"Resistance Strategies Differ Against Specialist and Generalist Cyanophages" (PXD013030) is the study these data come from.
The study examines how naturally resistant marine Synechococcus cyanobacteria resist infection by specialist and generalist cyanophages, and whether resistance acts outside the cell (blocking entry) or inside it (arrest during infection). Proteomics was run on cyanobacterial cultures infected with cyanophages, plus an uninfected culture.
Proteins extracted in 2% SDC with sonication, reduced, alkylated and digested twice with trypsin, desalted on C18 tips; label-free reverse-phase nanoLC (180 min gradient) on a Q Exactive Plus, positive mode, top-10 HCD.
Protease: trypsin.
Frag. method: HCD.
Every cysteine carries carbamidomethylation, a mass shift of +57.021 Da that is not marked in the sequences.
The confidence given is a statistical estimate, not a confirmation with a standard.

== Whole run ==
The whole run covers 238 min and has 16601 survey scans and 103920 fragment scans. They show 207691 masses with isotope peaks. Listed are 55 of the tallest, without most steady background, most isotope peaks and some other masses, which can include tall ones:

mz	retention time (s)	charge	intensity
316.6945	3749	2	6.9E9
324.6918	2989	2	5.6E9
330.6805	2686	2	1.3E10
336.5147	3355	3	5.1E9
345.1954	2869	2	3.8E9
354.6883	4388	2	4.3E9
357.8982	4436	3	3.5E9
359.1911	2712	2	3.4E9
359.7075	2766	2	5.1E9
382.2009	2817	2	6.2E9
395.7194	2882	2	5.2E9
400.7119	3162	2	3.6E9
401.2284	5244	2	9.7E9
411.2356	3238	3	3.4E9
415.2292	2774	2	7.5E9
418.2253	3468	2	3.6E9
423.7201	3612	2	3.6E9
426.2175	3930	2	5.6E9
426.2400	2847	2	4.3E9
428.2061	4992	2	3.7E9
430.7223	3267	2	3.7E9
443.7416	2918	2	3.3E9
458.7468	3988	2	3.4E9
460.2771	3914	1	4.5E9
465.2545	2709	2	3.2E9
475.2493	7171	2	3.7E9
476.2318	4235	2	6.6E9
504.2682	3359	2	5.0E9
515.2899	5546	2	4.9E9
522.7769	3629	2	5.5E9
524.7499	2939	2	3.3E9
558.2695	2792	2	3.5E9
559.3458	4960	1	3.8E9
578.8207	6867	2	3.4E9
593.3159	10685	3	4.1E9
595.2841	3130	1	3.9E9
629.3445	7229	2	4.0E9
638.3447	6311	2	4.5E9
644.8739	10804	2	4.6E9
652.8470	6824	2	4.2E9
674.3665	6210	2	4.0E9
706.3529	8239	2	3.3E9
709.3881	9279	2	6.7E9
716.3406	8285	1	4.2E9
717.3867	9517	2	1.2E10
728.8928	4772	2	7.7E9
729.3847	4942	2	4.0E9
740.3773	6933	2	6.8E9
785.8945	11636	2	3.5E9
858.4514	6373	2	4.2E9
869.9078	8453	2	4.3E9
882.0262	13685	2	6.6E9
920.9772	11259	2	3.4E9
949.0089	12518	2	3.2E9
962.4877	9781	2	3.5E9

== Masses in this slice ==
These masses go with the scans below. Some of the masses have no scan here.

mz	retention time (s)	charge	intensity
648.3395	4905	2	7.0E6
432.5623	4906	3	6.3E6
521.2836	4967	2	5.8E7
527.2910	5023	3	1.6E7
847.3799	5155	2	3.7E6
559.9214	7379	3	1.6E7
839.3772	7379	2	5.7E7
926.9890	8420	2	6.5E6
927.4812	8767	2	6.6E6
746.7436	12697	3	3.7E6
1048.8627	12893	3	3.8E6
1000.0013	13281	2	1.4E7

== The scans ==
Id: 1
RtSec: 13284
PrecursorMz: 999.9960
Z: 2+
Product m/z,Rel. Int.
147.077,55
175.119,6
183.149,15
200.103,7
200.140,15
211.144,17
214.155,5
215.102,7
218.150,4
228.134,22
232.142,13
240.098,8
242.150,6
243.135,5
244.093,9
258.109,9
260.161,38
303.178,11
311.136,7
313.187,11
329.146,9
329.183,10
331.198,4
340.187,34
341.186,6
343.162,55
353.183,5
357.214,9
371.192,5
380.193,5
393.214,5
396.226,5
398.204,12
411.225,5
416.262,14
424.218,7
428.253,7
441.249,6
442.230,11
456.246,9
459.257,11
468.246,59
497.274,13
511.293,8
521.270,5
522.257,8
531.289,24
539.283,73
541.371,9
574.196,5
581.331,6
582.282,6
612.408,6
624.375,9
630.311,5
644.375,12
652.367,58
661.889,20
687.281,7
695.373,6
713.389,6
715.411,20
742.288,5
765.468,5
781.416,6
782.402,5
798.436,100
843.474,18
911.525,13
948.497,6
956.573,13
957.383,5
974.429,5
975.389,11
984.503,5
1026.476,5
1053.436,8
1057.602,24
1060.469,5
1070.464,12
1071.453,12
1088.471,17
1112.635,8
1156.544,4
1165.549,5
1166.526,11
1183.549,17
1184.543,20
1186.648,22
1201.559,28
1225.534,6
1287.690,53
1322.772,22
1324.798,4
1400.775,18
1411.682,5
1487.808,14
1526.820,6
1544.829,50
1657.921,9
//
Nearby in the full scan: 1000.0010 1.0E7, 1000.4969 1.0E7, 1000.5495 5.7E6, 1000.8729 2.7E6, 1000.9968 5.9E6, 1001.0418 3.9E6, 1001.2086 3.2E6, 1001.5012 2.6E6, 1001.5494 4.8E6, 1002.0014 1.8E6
Proposed peptide: NLTSVDDDDLLPLEQAIQ
Reliability: 99%
Fragment matches: y1 = 147.077; y2 = 260.161; y3 = 331.198; y4 = 459.257; y7 = 798.436; y8 = 911.525; b2 = 228.134; b3 = 329.183; b6 = 630.311; b9 = 975.389; b10 = 1088.471; b11 = 1201.559; y2-H2O = 242.150; y2-NH3 = 243.135; y3-H2O = 313.187; y4-H2O = 441.249; y4-NH3 = 442.230; y7-NH3 = 781.416; b4-H2O = 398.204; b5-H2O = 497.274; b9-H2O = 957.383; b10-H2O = 1070.464; b10-NH3 = 1071.453; b11-H2O = 1183.549; b11-NH3 = 1184.543; a2 = 200.140; int. EQA-H2O = 311.136; int. EQA = 329.146; int. PLE = 340.187; int. LEQ-H2O = 353.183; int. LEQ = 371.192; int. PLEQ = 468.246; int. PLEQA = 539.283; int. PLEQAI = 652.367

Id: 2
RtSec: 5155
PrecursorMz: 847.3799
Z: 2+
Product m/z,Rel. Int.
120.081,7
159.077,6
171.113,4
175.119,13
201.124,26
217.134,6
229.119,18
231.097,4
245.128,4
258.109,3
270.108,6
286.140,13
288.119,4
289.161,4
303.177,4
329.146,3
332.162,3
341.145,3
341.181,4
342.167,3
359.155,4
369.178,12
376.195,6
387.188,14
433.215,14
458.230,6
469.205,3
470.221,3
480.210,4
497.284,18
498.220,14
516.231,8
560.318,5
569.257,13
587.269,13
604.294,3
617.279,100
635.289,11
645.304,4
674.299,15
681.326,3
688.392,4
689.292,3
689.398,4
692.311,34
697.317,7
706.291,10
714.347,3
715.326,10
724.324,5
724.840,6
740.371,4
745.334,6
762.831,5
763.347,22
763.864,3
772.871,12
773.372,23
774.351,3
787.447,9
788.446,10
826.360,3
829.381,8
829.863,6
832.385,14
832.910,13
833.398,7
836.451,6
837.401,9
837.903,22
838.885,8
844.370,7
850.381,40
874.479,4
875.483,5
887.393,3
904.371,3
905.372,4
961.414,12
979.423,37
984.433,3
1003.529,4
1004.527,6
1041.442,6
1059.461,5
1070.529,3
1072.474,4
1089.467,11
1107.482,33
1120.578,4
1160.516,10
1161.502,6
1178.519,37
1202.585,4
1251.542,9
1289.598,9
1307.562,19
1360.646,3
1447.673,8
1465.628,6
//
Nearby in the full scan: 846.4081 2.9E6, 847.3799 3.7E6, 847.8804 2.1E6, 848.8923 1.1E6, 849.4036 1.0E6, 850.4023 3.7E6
Proposed peptide: DLGTEAQESAGW(+15.99)GSNR
Reliability: 90%
Fragment matches: y1 = 175.119; y2 = 289.161; y3 = 376.195; y4 = 433.215; y5 = 635.289; y6 = 692.311; y7 = 763.347; y8 = 850.381; y9 = 979.423; y10 = 1107.482; y11 = 1178.519; y12 = 1307.562; y14 = 1465.628; b2 = 229.119; b3 = 286.140; b4 = 387.188; b5 = 516.231; b6 = 587.269; b7 = 715.326; b8 = 844.370; b11 = 1059.461; y5-H2O = 617.279; y6-H2O = 674.299; y7-H2O = 745.334; y9-H2O = 961.414; y10-H2O = 1089.467; y11-H2O = 1160.516; y11-NH3 = 1161.502; b4-H2O = 369.178; b5-H2O = 498.220; b6-H2O = 569.257; b7-H2O = 697.317; b8-H2O = 826.360; b10-H2O = 984.433; b11-H2O = 1041.442; a2 = 201.124; int. GT = 159.077; int. LG = 171.113; int. TE = 231.097; int. QE = 258.109; int. GTE-H2O = 270.108; int. GTE = 288.119; int. EAQ = 329.146; int. GTEA = 359.155

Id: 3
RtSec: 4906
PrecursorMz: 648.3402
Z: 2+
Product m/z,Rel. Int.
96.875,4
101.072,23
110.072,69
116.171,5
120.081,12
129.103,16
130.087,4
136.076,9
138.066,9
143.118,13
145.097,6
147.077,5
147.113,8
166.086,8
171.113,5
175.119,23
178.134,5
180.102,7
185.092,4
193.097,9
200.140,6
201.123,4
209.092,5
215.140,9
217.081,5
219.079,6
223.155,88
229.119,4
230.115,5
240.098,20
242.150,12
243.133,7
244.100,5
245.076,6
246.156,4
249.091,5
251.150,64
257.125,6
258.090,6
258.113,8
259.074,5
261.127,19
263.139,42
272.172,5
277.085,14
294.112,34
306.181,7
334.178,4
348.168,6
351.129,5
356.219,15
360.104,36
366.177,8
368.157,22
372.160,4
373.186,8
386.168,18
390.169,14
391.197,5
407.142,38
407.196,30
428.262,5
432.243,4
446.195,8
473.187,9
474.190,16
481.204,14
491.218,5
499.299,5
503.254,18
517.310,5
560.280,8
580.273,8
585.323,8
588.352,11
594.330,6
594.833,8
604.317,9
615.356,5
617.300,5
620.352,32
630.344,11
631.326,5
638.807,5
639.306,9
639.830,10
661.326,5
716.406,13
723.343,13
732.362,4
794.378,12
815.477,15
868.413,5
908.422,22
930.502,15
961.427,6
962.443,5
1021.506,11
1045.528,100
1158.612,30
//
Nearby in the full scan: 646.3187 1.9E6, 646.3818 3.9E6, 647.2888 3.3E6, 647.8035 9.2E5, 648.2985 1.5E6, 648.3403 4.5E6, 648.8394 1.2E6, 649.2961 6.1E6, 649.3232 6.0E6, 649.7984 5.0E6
Proposed peptide: HIDDVQATLQR
Reliability: 99%
Fragment matches: y1 = 175.119; y4 = 517.310; y5 = 588.352; y6 = 716.406; y7 = 815.477; y8 = 930.502; y9 = 1045.528; y10 = 1158.612; b2 = 251.150; b3 = 366.177; b4 = 481.204; b5 = 580.273; y4-H2O = 499.299; b3-H2O = 348.168; a2 = 223.155; precursor-NH3++ = 639.830; immonium Q = 101.072; immonium H = 110.072
Probable co-eluting peptide: M(+15.99)ELNAYQDAAR (2+), giving y2 = 246.156; b2 = 277.085; b3 = 390.169; y5 = 560.280; y6 = 723.343; y7 = 794.378; y8 = 908.422; y9 = 1021.506

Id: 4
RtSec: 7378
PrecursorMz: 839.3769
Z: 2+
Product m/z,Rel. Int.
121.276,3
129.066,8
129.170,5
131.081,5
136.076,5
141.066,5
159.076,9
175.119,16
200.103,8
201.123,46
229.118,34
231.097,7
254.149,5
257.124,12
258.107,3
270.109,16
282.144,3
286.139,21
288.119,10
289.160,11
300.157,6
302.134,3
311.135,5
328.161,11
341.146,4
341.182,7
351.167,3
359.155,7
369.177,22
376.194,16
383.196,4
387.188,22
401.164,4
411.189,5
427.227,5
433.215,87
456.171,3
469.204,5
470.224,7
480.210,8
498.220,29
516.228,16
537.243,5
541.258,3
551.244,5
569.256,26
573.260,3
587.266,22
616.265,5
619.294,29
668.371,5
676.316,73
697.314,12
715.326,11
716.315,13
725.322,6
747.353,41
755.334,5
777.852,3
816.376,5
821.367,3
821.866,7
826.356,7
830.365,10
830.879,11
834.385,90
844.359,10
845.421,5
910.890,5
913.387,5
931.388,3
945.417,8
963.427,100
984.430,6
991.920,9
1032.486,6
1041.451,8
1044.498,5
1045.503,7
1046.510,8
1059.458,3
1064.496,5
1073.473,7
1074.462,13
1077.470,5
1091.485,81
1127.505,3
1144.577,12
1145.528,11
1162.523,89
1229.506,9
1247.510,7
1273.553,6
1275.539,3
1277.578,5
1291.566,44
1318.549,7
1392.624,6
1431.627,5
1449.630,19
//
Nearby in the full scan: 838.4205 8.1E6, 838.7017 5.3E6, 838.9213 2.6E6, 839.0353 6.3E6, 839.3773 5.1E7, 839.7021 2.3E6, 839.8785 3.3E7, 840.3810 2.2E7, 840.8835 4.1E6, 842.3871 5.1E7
Relative to scan 2, this peptide measures about 16.01 Da lighter. The peaks in common include scan 2's b5, b6, b7, b11, y1, y2, y3 and y4. Moved by the same mass: scan 2's y5 to 619.294, y6 to 676.316, y7 to 747.353, y8 to 834.385, y9 to 963.427.
Proposed peptide: DLGTEAQESAGWGSNR
Reliability: 99%
Fragment matches: y1 = 175.119; y2 = 289.160; y3 = 376.194; y4 = 433.215; y5 = 619.294; y6 = 676.316; y7 = 747.353; y8 = 834.385; y9 = 963.427; y10 = 1091.485; y11 = 1162.523; y12 = 1291.566; y13 = 1392.624; y14 = 1449.630; y14++ = 725.322; b2 = 229.118; b3 = 286.139; b4 = 387.188; b5 = 516.228; b6 = 587.266; b7 = 715.326; b11 = 1059.458; y8-H2O = 816.376; y9-H2O = 945.417; y10-H2O = 1073.473; y10-NH3 = 1074.462; y10-H2O++ = 537.243; y12-H2O = 1273.553; y14-H2O = 1431.627; y14-H2O++ = 716.315; b4-H2O = 369.177; b5-H2O = 498.220; b6-H2O = 569.256; b7-H2O = 697.314; b8-H2O = 826.356; b9-H2O = 913.387; b10-H2O = 984.430; b11-H2O = 1041.451; a2 = 201.123; precursor-H2O++ = 830.365; int. AG = 129.066; int. GT-CO = 131.081; int. GT-H2O = 141.066; int. GT = 159.076; int. AQ = 200.103; int. TE = 231.097; int. QE = 258.107; int. GTE-H2O = 270.109; int. GTE = 288.119; int. TEA = 302.134; int. GTEA = 359.155

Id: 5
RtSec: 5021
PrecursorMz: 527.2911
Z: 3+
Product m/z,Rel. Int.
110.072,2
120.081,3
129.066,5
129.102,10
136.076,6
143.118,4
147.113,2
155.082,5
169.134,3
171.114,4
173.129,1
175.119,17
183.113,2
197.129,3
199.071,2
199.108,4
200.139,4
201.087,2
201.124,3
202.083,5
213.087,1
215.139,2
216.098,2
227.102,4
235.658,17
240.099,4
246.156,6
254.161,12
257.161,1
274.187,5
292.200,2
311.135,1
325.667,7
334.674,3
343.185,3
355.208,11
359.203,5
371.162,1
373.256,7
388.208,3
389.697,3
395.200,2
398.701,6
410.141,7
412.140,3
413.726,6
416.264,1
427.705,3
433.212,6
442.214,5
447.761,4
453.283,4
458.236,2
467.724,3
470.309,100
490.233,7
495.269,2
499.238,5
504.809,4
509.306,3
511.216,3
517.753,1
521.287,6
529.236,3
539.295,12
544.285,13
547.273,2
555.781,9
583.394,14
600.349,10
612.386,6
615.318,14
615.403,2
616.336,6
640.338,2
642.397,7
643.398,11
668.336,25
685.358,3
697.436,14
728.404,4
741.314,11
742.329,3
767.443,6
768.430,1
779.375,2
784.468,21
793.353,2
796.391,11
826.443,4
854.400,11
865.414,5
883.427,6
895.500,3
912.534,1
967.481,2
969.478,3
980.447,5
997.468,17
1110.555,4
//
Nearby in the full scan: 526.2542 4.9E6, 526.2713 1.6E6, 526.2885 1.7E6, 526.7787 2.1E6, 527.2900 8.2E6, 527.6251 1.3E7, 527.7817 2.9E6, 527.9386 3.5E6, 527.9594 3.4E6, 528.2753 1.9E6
Proposed peptide: RPTPSEQSNLPVVR
Reliability: 99%
Fragment matches: y1 = 175.119; y2 = 274.187; y3 = 373.256; y4 = 470.309; y4++ = 235.658; y5 = 583.394; y5++ = 292.200; y6 = 697.436; y7 = 784.468; y8 = 912.534; y9++ = 521.287; b2 = 254.161; b3 = 355.208; b5 = 539.295; b6 = 668.336; b6++ = 334.674; b7 = 796.391; b7++ = 398.701; b8 = 883.427; b8++ = 442.214; b9 = 997.468; b9++ = 499.238; b10 = 1110.555; b10++ = 555.781; y2-NH3 = 257.161; y4-NH3 = 453.283; y7-NH3 = 767.443; y8-NH3 = 895.500; y8-H2O++ = 447.761; b6-H2O++ = 325.667; b7-NH3 = 779.375; b7-H2O++ = 389.697; b8-H2O = 865.414; b8-H2O++ = 433.212; b9-NH3 = 980.447; b9-H2O++ = 490.233; b10-NH3++ = 547.273; a6 = 640.338; a9 = 969.478; int. PV-CO = 169.134; int. PT-CO = 171.114; int. PV = 197.129; int. PT = 199.108; int. SN = 202.083; int. QS = 216.098
Probable co-eluting peptide: ERENPDLLAGQPSR (3+), giving y3 = 359.203; b4 = 529.236; y5 = 544.285; y6 = 615.318; y7 = 728.404; b6 = 741.314; b7 = 854.400; b8 = 967.481

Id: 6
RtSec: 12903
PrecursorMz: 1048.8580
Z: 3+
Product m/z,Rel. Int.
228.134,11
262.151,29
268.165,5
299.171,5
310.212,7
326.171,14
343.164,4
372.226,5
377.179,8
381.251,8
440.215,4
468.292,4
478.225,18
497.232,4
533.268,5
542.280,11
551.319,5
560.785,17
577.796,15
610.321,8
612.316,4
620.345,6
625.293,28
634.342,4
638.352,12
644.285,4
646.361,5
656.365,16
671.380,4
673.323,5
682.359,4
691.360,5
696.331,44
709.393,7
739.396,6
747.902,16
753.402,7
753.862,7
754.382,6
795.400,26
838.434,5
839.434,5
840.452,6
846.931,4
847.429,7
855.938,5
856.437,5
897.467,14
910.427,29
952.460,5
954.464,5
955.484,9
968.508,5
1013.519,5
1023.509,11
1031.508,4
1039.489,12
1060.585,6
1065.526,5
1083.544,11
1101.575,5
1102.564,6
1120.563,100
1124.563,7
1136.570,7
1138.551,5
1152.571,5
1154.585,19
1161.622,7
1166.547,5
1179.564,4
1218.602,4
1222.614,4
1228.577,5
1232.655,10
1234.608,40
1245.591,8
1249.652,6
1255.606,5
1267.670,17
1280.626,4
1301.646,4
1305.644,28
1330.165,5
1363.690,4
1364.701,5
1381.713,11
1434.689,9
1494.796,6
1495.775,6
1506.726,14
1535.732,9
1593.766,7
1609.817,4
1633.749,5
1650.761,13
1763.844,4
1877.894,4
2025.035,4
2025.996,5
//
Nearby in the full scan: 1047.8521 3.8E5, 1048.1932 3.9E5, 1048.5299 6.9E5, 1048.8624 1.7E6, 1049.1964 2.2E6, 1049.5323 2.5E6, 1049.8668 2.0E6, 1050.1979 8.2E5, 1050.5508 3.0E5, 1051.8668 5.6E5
Proposed peptide: LPVASTSPW(+15.99)QALNLDTEANPLDVAFTDSR
Reliability: 70%
Fragment matches: y2 = 262.151; y3 = 377.179; y4 = 478.225; y5 = 625.293; y6 = 696.331; y7 = 795.400; y8 = 910.427; y9 = 1023.509; y10 = 1120.563; y10++ = 560.785; y11 = 1234.608; y12 = 1305.644; y13 = 1434.689; y14 = 1535.732; y15 = 1650.761; y16 = 1763.844; y17 = 1877.894; y19++ = 1031.508; b3 = 310.212; b4 = 381.251; b7 = 656.365; b9 = 955.484; b10 = 1083.544; b11 = 1154.585; b12 = 1267.670; b13 = 1381.713; b14 = 1494.796; b15 = 1609.817; b6-H2O = 551.319; b7-H2O = 638.352; b11-H2O = 1136.570; b12-H2O = 1249.652; b13-H2O = 1363.690; int. LN = 228.134; int. PVA = 268.165; int. ALN = 299.171; int. PLD = 326.171; int. NLD = 343.164; int. NPLD = 440.215; int. PW(+15.99)QAL = 612.316; b13-H2O isotope = 1364.701

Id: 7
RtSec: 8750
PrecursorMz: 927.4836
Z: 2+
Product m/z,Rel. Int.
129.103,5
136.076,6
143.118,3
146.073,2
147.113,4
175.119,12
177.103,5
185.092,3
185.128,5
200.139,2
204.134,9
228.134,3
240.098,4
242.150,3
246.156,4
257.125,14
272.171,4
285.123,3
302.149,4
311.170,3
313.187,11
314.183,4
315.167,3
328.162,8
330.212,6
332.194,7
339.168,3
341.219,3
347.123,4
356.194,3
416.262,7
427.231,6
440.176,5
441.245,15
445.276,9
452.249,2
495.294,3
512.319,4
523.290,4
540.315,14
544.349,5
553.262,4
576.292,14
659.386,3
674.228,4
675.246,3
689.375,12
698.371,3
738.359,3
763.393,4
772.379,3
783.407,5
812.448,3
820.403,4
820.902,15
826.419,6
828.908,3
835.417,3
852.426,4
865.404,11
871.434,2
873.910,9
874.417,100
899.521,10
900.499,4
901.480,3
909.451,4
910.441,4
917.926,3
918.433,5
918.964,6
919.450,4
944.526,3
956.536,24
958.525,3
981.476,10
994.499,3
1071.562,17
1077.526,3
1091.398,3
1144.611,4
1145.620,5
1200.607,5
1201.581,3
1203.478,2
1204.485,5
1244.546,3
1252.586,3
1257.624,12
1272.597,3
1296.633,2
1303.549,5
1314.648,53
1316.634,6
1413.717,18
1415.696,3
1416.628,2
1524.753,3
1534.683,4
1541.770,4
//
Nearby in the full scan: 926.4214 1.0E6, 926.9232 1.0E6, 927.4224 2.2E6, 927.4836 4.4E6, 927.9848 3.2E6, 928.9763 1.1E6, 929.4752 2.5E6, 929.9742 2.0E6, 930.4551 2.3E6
Proposed peptide: IAQQVGGEN(+0.98)GPIICGLAR
Reliability: 99%
Fragment matches: y1 = 175.119; y2 = 246.156; y4 = 416.262; y5 = 576.292; y6 = 689.375; y8 = 899.521; y9 = 956.536; y10 = 1071.562; y11 = 1200.607; y12 = 1257.624; y13 = 1314.648; y14 = 1413.717; y15 = 1541.770; y16++ = 835.417; b2 = 185.128; b3 = 313.187; b4 = 441.245; b5 = 540.315; b8 = 783.407; y13-H2O = 1296.633; y15-NH3 = 1524.753; y16-H2O++ = 826.419; b5-NH3 = 523.290; a5 = 512.319; precursor-NH3++ = 918.964; int. GLA = 242.150; int. AQQ = 328.162; int. QQV = 356.194; int. AQQV = 427.231

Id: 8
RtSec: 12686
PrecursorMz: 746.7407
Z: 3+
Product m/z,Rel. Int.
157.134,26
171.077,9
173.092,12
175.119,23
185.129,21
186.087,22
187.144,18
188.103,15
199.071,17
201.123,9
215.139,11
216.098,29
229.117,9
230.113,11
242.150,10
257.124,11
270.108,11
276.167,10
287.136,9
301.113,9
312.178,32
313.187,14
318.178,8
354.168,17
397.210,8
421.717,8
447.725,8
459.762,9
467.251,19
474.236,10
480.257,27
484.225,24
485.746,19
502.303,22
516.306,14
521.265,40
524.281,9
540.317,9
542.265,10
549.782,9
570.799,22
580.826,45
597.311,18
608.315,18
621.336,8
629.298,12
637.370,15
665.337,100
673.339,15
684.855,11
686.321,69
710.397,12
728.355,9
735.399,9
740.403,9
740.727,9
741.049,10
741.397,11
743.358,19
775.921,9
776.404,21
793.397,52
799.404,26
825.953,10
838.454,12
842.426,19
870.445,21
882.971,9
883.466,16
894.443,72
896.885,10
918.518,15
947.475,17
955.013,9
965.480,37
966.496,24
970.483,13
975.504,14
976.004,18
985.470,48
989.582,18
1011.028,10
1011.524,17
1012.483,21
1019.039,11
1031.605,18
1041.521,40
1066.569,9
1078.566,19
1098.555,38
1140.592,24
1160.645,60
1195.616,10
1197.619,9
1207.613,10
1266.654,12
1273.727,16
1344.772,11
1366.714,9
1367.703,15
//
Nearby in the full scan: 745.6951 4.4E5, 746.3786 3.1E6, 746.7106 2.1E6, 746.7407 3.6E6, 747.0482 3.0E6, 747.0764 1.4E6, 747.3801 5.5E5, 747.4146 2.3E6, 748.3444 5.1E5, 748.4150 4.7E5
Proposed peptide: ALQQVLHQLELATQGQGFTR
Reliability: 99%
Fragment matches: y1 = 175.119; y2 = 276.167; y4 = 480.257; y5 = 608.315; y6 = 665.337; y7 = 793.397; y8 = 894.443; y8++ = 447.725; y9 = 965.480; y10 = 1078.566; y11 = 1207.613; b2 = 185.129; b3 = 313.187; b5 = 540.317; b8 = 918.518; b8++ = 459.762; b9 = 1031.605; b9++ = 516.306; b10 = 1160.645; b10++ = 580.826; b11 = 1273.727; b11++ = 637.370; b12 = 1344.772; y9-H2O = 947.475; y9-H2O++ = 474.236; y18-NH3++ = 1019.039; a2 = 157.134; int. TQG = 287.136
Probable co-eluting peptide: KADIDAEVQAVIDAIGSSHGGGK (3+), giving y4 = 318.178; y6 = 542.265; y7 = 629.298; y8 = 686.321; b7 = 743.358; y9 = 799.404; b8 = 842.426; y10 = 870.445; b9 = 970.483; y11 = 985.470; b10 = 1041.521; y12 = 1098.555; b11 = 1140.592; y13 = 1197.619

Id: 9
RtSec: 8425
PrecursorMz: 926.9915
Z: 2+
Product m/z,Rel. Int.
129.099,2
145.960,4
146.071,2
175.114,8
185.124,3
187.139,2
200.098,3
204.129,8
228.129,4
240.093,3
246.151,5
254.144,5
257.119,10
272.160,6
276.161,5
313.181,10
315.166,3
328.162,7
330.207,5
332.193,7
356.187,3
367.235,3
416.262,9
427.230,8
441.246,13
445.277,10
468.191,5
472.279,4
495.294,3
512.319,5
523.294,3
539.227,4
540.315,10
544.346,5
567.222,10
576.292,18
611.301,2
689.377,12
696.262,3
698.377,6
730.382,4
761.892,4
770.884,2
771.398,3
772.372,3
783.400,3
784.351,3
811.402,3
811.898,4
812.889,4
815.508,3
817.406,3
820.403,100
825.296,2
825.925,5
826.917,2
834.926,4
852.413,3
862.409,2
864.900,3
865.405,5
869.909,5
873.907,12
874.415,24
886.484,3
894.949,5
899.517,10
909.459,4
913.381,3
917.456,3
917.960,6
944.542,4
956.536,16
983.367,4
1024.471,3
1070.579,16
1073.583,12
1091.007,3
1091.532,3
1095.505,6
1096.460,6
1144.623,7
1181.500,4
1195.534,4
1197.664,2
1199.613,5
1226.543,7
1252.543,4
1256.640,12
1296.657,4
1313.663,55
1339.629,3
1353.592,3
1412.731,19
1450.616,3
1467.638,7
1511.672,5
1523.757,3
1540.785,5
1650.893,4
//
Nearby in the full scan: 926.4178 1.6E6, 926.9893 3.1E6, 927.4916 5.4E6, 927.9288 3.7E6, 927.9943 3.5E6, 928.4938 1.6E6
Against scan 7, the neutral mass is about 0.98 Da lighter. Recurring here: that scan's b4, b5, b8, y4, y5, y6, y8 and y9. Shifted by that mass: scan 7's y10 to 1070.579, y11 to 1199.613, y12 to 1256.640, y13 to 1313.663, y14 to 1412.731.
Proposed peptide: IAQQVGGENGPIICGLAR
Reliability: 99%
Fragment matches: y4 = 416.262; y5 = 576.292; y6 = 689.377; y8 = 899.517; y9 = 956.536; y10 = 1070.579; y11 = 1199.613; y12 = 1256.640; y13 = 1313.663; y14 = 1412.731; y15 = 1540.785; y16++ = 834.926; b4 = 441.246; b5 = 540.315; b8 = 783.400; y15-NH3 = 1523.757; y15-H2O++ = 761.892; y16-H2O++ = 825.925; a5 = 512.319; int. AQQ = 328.162; int. AQQV = 427.230

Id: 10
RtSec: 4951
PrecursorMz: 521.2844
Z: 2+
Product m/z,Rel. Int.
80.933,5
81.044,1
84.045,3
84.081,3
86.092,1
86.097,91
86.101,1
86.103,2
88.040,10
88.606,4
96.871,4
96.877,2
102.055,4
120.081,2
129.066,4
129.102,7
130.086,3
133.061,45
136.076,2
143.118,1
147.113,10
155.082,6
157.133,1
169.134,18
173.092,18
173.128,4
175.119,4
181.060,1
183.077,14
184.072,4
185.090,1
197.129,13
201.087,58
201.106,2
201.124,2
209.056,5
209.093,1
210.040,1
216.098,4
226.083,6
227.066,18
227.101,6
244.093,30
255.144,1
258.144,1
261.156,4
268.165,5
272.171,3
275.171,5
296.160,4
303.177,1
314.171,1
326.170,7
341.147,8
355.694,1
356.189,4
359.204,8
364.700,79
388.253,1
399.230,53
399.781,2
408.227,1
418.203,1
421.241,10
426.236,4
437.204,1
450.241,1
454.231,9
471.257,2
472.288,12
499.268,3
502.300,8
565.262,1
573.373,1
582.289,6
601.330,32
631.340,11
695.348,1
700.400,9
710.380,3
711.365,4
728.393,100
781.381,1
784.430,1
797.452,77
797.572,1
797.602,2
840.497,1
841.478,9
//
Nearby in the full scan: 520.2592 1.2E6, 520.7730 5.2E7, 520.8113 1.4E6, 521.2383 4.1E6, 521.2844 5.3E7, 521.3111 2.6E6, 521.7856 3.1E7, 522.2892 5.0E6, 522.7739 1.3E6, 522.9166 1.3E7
Proposed peptide: EALPENLQK
Reliability: 99%
Fragment matches: y1 = 147.113; y2 = 275.171; y3 = 388.253; y4 = 502.300; y5 = 631.340; y6 = 728.393; y6++ = 364.700; y7 = 841.478; y7++ = 421.241; b2 = 201.087; b3 = 314.171; y1-H2O = 129.102; y1-NH3 = 130.086; y2-NH3 = 258.144; y6-H2O = 710.380; y6-NH3 = 711.365; y6-H2O++ = 355.694; y6-NH3++ = 356.189; b2-H2O = 183.077; b3-H2O = 296.160; a1 = 102.055; a2 = 173.092; int. PE-H2O = 209.093; int. PE = 227.101; int. LPEN = 454.231; int. PENLQ = 582.289; immonium E-H2O = 84.045; immonium K-NH3 = 84.081; immonium L/I = 86.097
Probable co-eluting peptide: DQPVELSPR (2+), giving y1 = 175.119; b2 = 244.093; y2 = 272.171; b3 = 341.147; y3 = 359.204; y4 = 472.288; y5 = 601.330; y6 = 700.400; y7 = 797.452

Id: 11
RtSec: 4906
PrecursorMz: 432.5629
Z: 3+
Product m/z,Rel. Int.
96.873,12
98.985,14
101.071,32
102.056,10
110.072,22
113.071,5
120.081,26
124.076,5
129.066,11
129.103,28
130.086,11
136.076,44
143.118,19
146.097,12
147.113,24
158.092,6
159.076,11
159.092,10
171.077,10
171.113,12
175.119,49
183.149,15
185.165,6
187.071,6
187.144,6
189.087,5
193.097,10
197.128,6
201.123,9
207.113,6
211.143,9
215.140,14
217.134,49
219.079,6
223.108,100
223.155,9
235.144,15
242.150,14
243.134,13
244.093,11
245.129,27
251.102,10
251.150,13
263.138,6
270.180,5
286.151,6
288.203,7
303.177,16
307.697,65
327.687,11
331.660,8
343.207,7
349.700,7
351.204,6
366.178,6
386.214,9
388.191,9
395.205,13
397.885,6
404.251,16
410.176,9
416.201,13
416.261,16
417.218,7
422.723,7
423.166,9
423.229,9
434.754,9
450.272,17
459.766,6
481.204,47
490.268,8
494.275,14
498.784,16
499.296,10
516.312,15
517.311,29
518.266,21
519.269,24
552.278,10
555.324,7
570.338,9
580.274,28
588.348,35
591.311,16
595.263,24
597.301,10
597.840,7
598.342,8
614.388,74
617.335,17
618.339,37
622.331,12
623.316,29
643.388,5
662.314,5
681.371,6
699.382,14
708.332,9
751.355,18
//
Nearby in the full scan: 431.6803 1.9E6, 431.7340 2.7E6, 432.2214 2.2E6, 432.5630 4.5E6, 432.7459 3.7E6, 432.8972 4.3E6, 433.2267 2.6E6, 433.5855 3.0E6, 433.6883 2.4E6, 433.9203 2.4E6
The same neutral mass as scan 3, in a different charge state and at about the same time. The peaks in common include that scan's b2, b3, b4, b5, y1, y4 and y5.
Proposed peptide: HIDDVQATLQR
Reliability: 99%
Fragment matches: y1 = 175.119; y2 = 303.177; y3 = 416.261; y4 = 517.311; y5 = 588.348; b2 = 251.150; b3 = 366.178; b4 = 481.204; b5 = 580.274; b6 = 708.332; y1-NH3 = 158.092; y2-NH3 = 286.151; y4-H2O = 499.296; y5-H2O = 570.338; y6-NH3 = 699.382; y6-H2O++ = 349.700; b10-H2O++ = 552.278; a2 = 223.155; immonium Q = 101.071; immonium H = 110.072

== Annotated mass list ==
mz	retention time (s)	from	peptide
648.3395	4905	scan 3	HIDDVQATLQR
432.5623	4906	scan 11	HIDDVQATLQR
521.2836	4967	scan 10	EALPENLQK
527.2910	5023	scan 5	RPTPSEQSNLPVVR
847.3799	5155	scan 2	DLGTEAQESAGW(+15.99)GSNR
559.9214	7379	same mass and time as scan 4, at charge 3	DLGTEAQESAGWGSNR
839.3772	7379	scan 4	DLGTEAQESAGWGSNR
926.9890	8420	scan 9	IAQQVGGENGPIICGLAR
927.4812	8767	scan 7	IAQQVGGEN(+0.98)GPIICGLAR
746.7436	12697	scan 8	ALQQVLHQLELATQGQGFTR
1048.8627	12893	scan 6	LPVASTSPW(+15.99)QALNLDTEANPLDVAFTDSR (uncertain)
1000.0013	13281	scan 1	NLTSVDDDDLLPLEQAIQ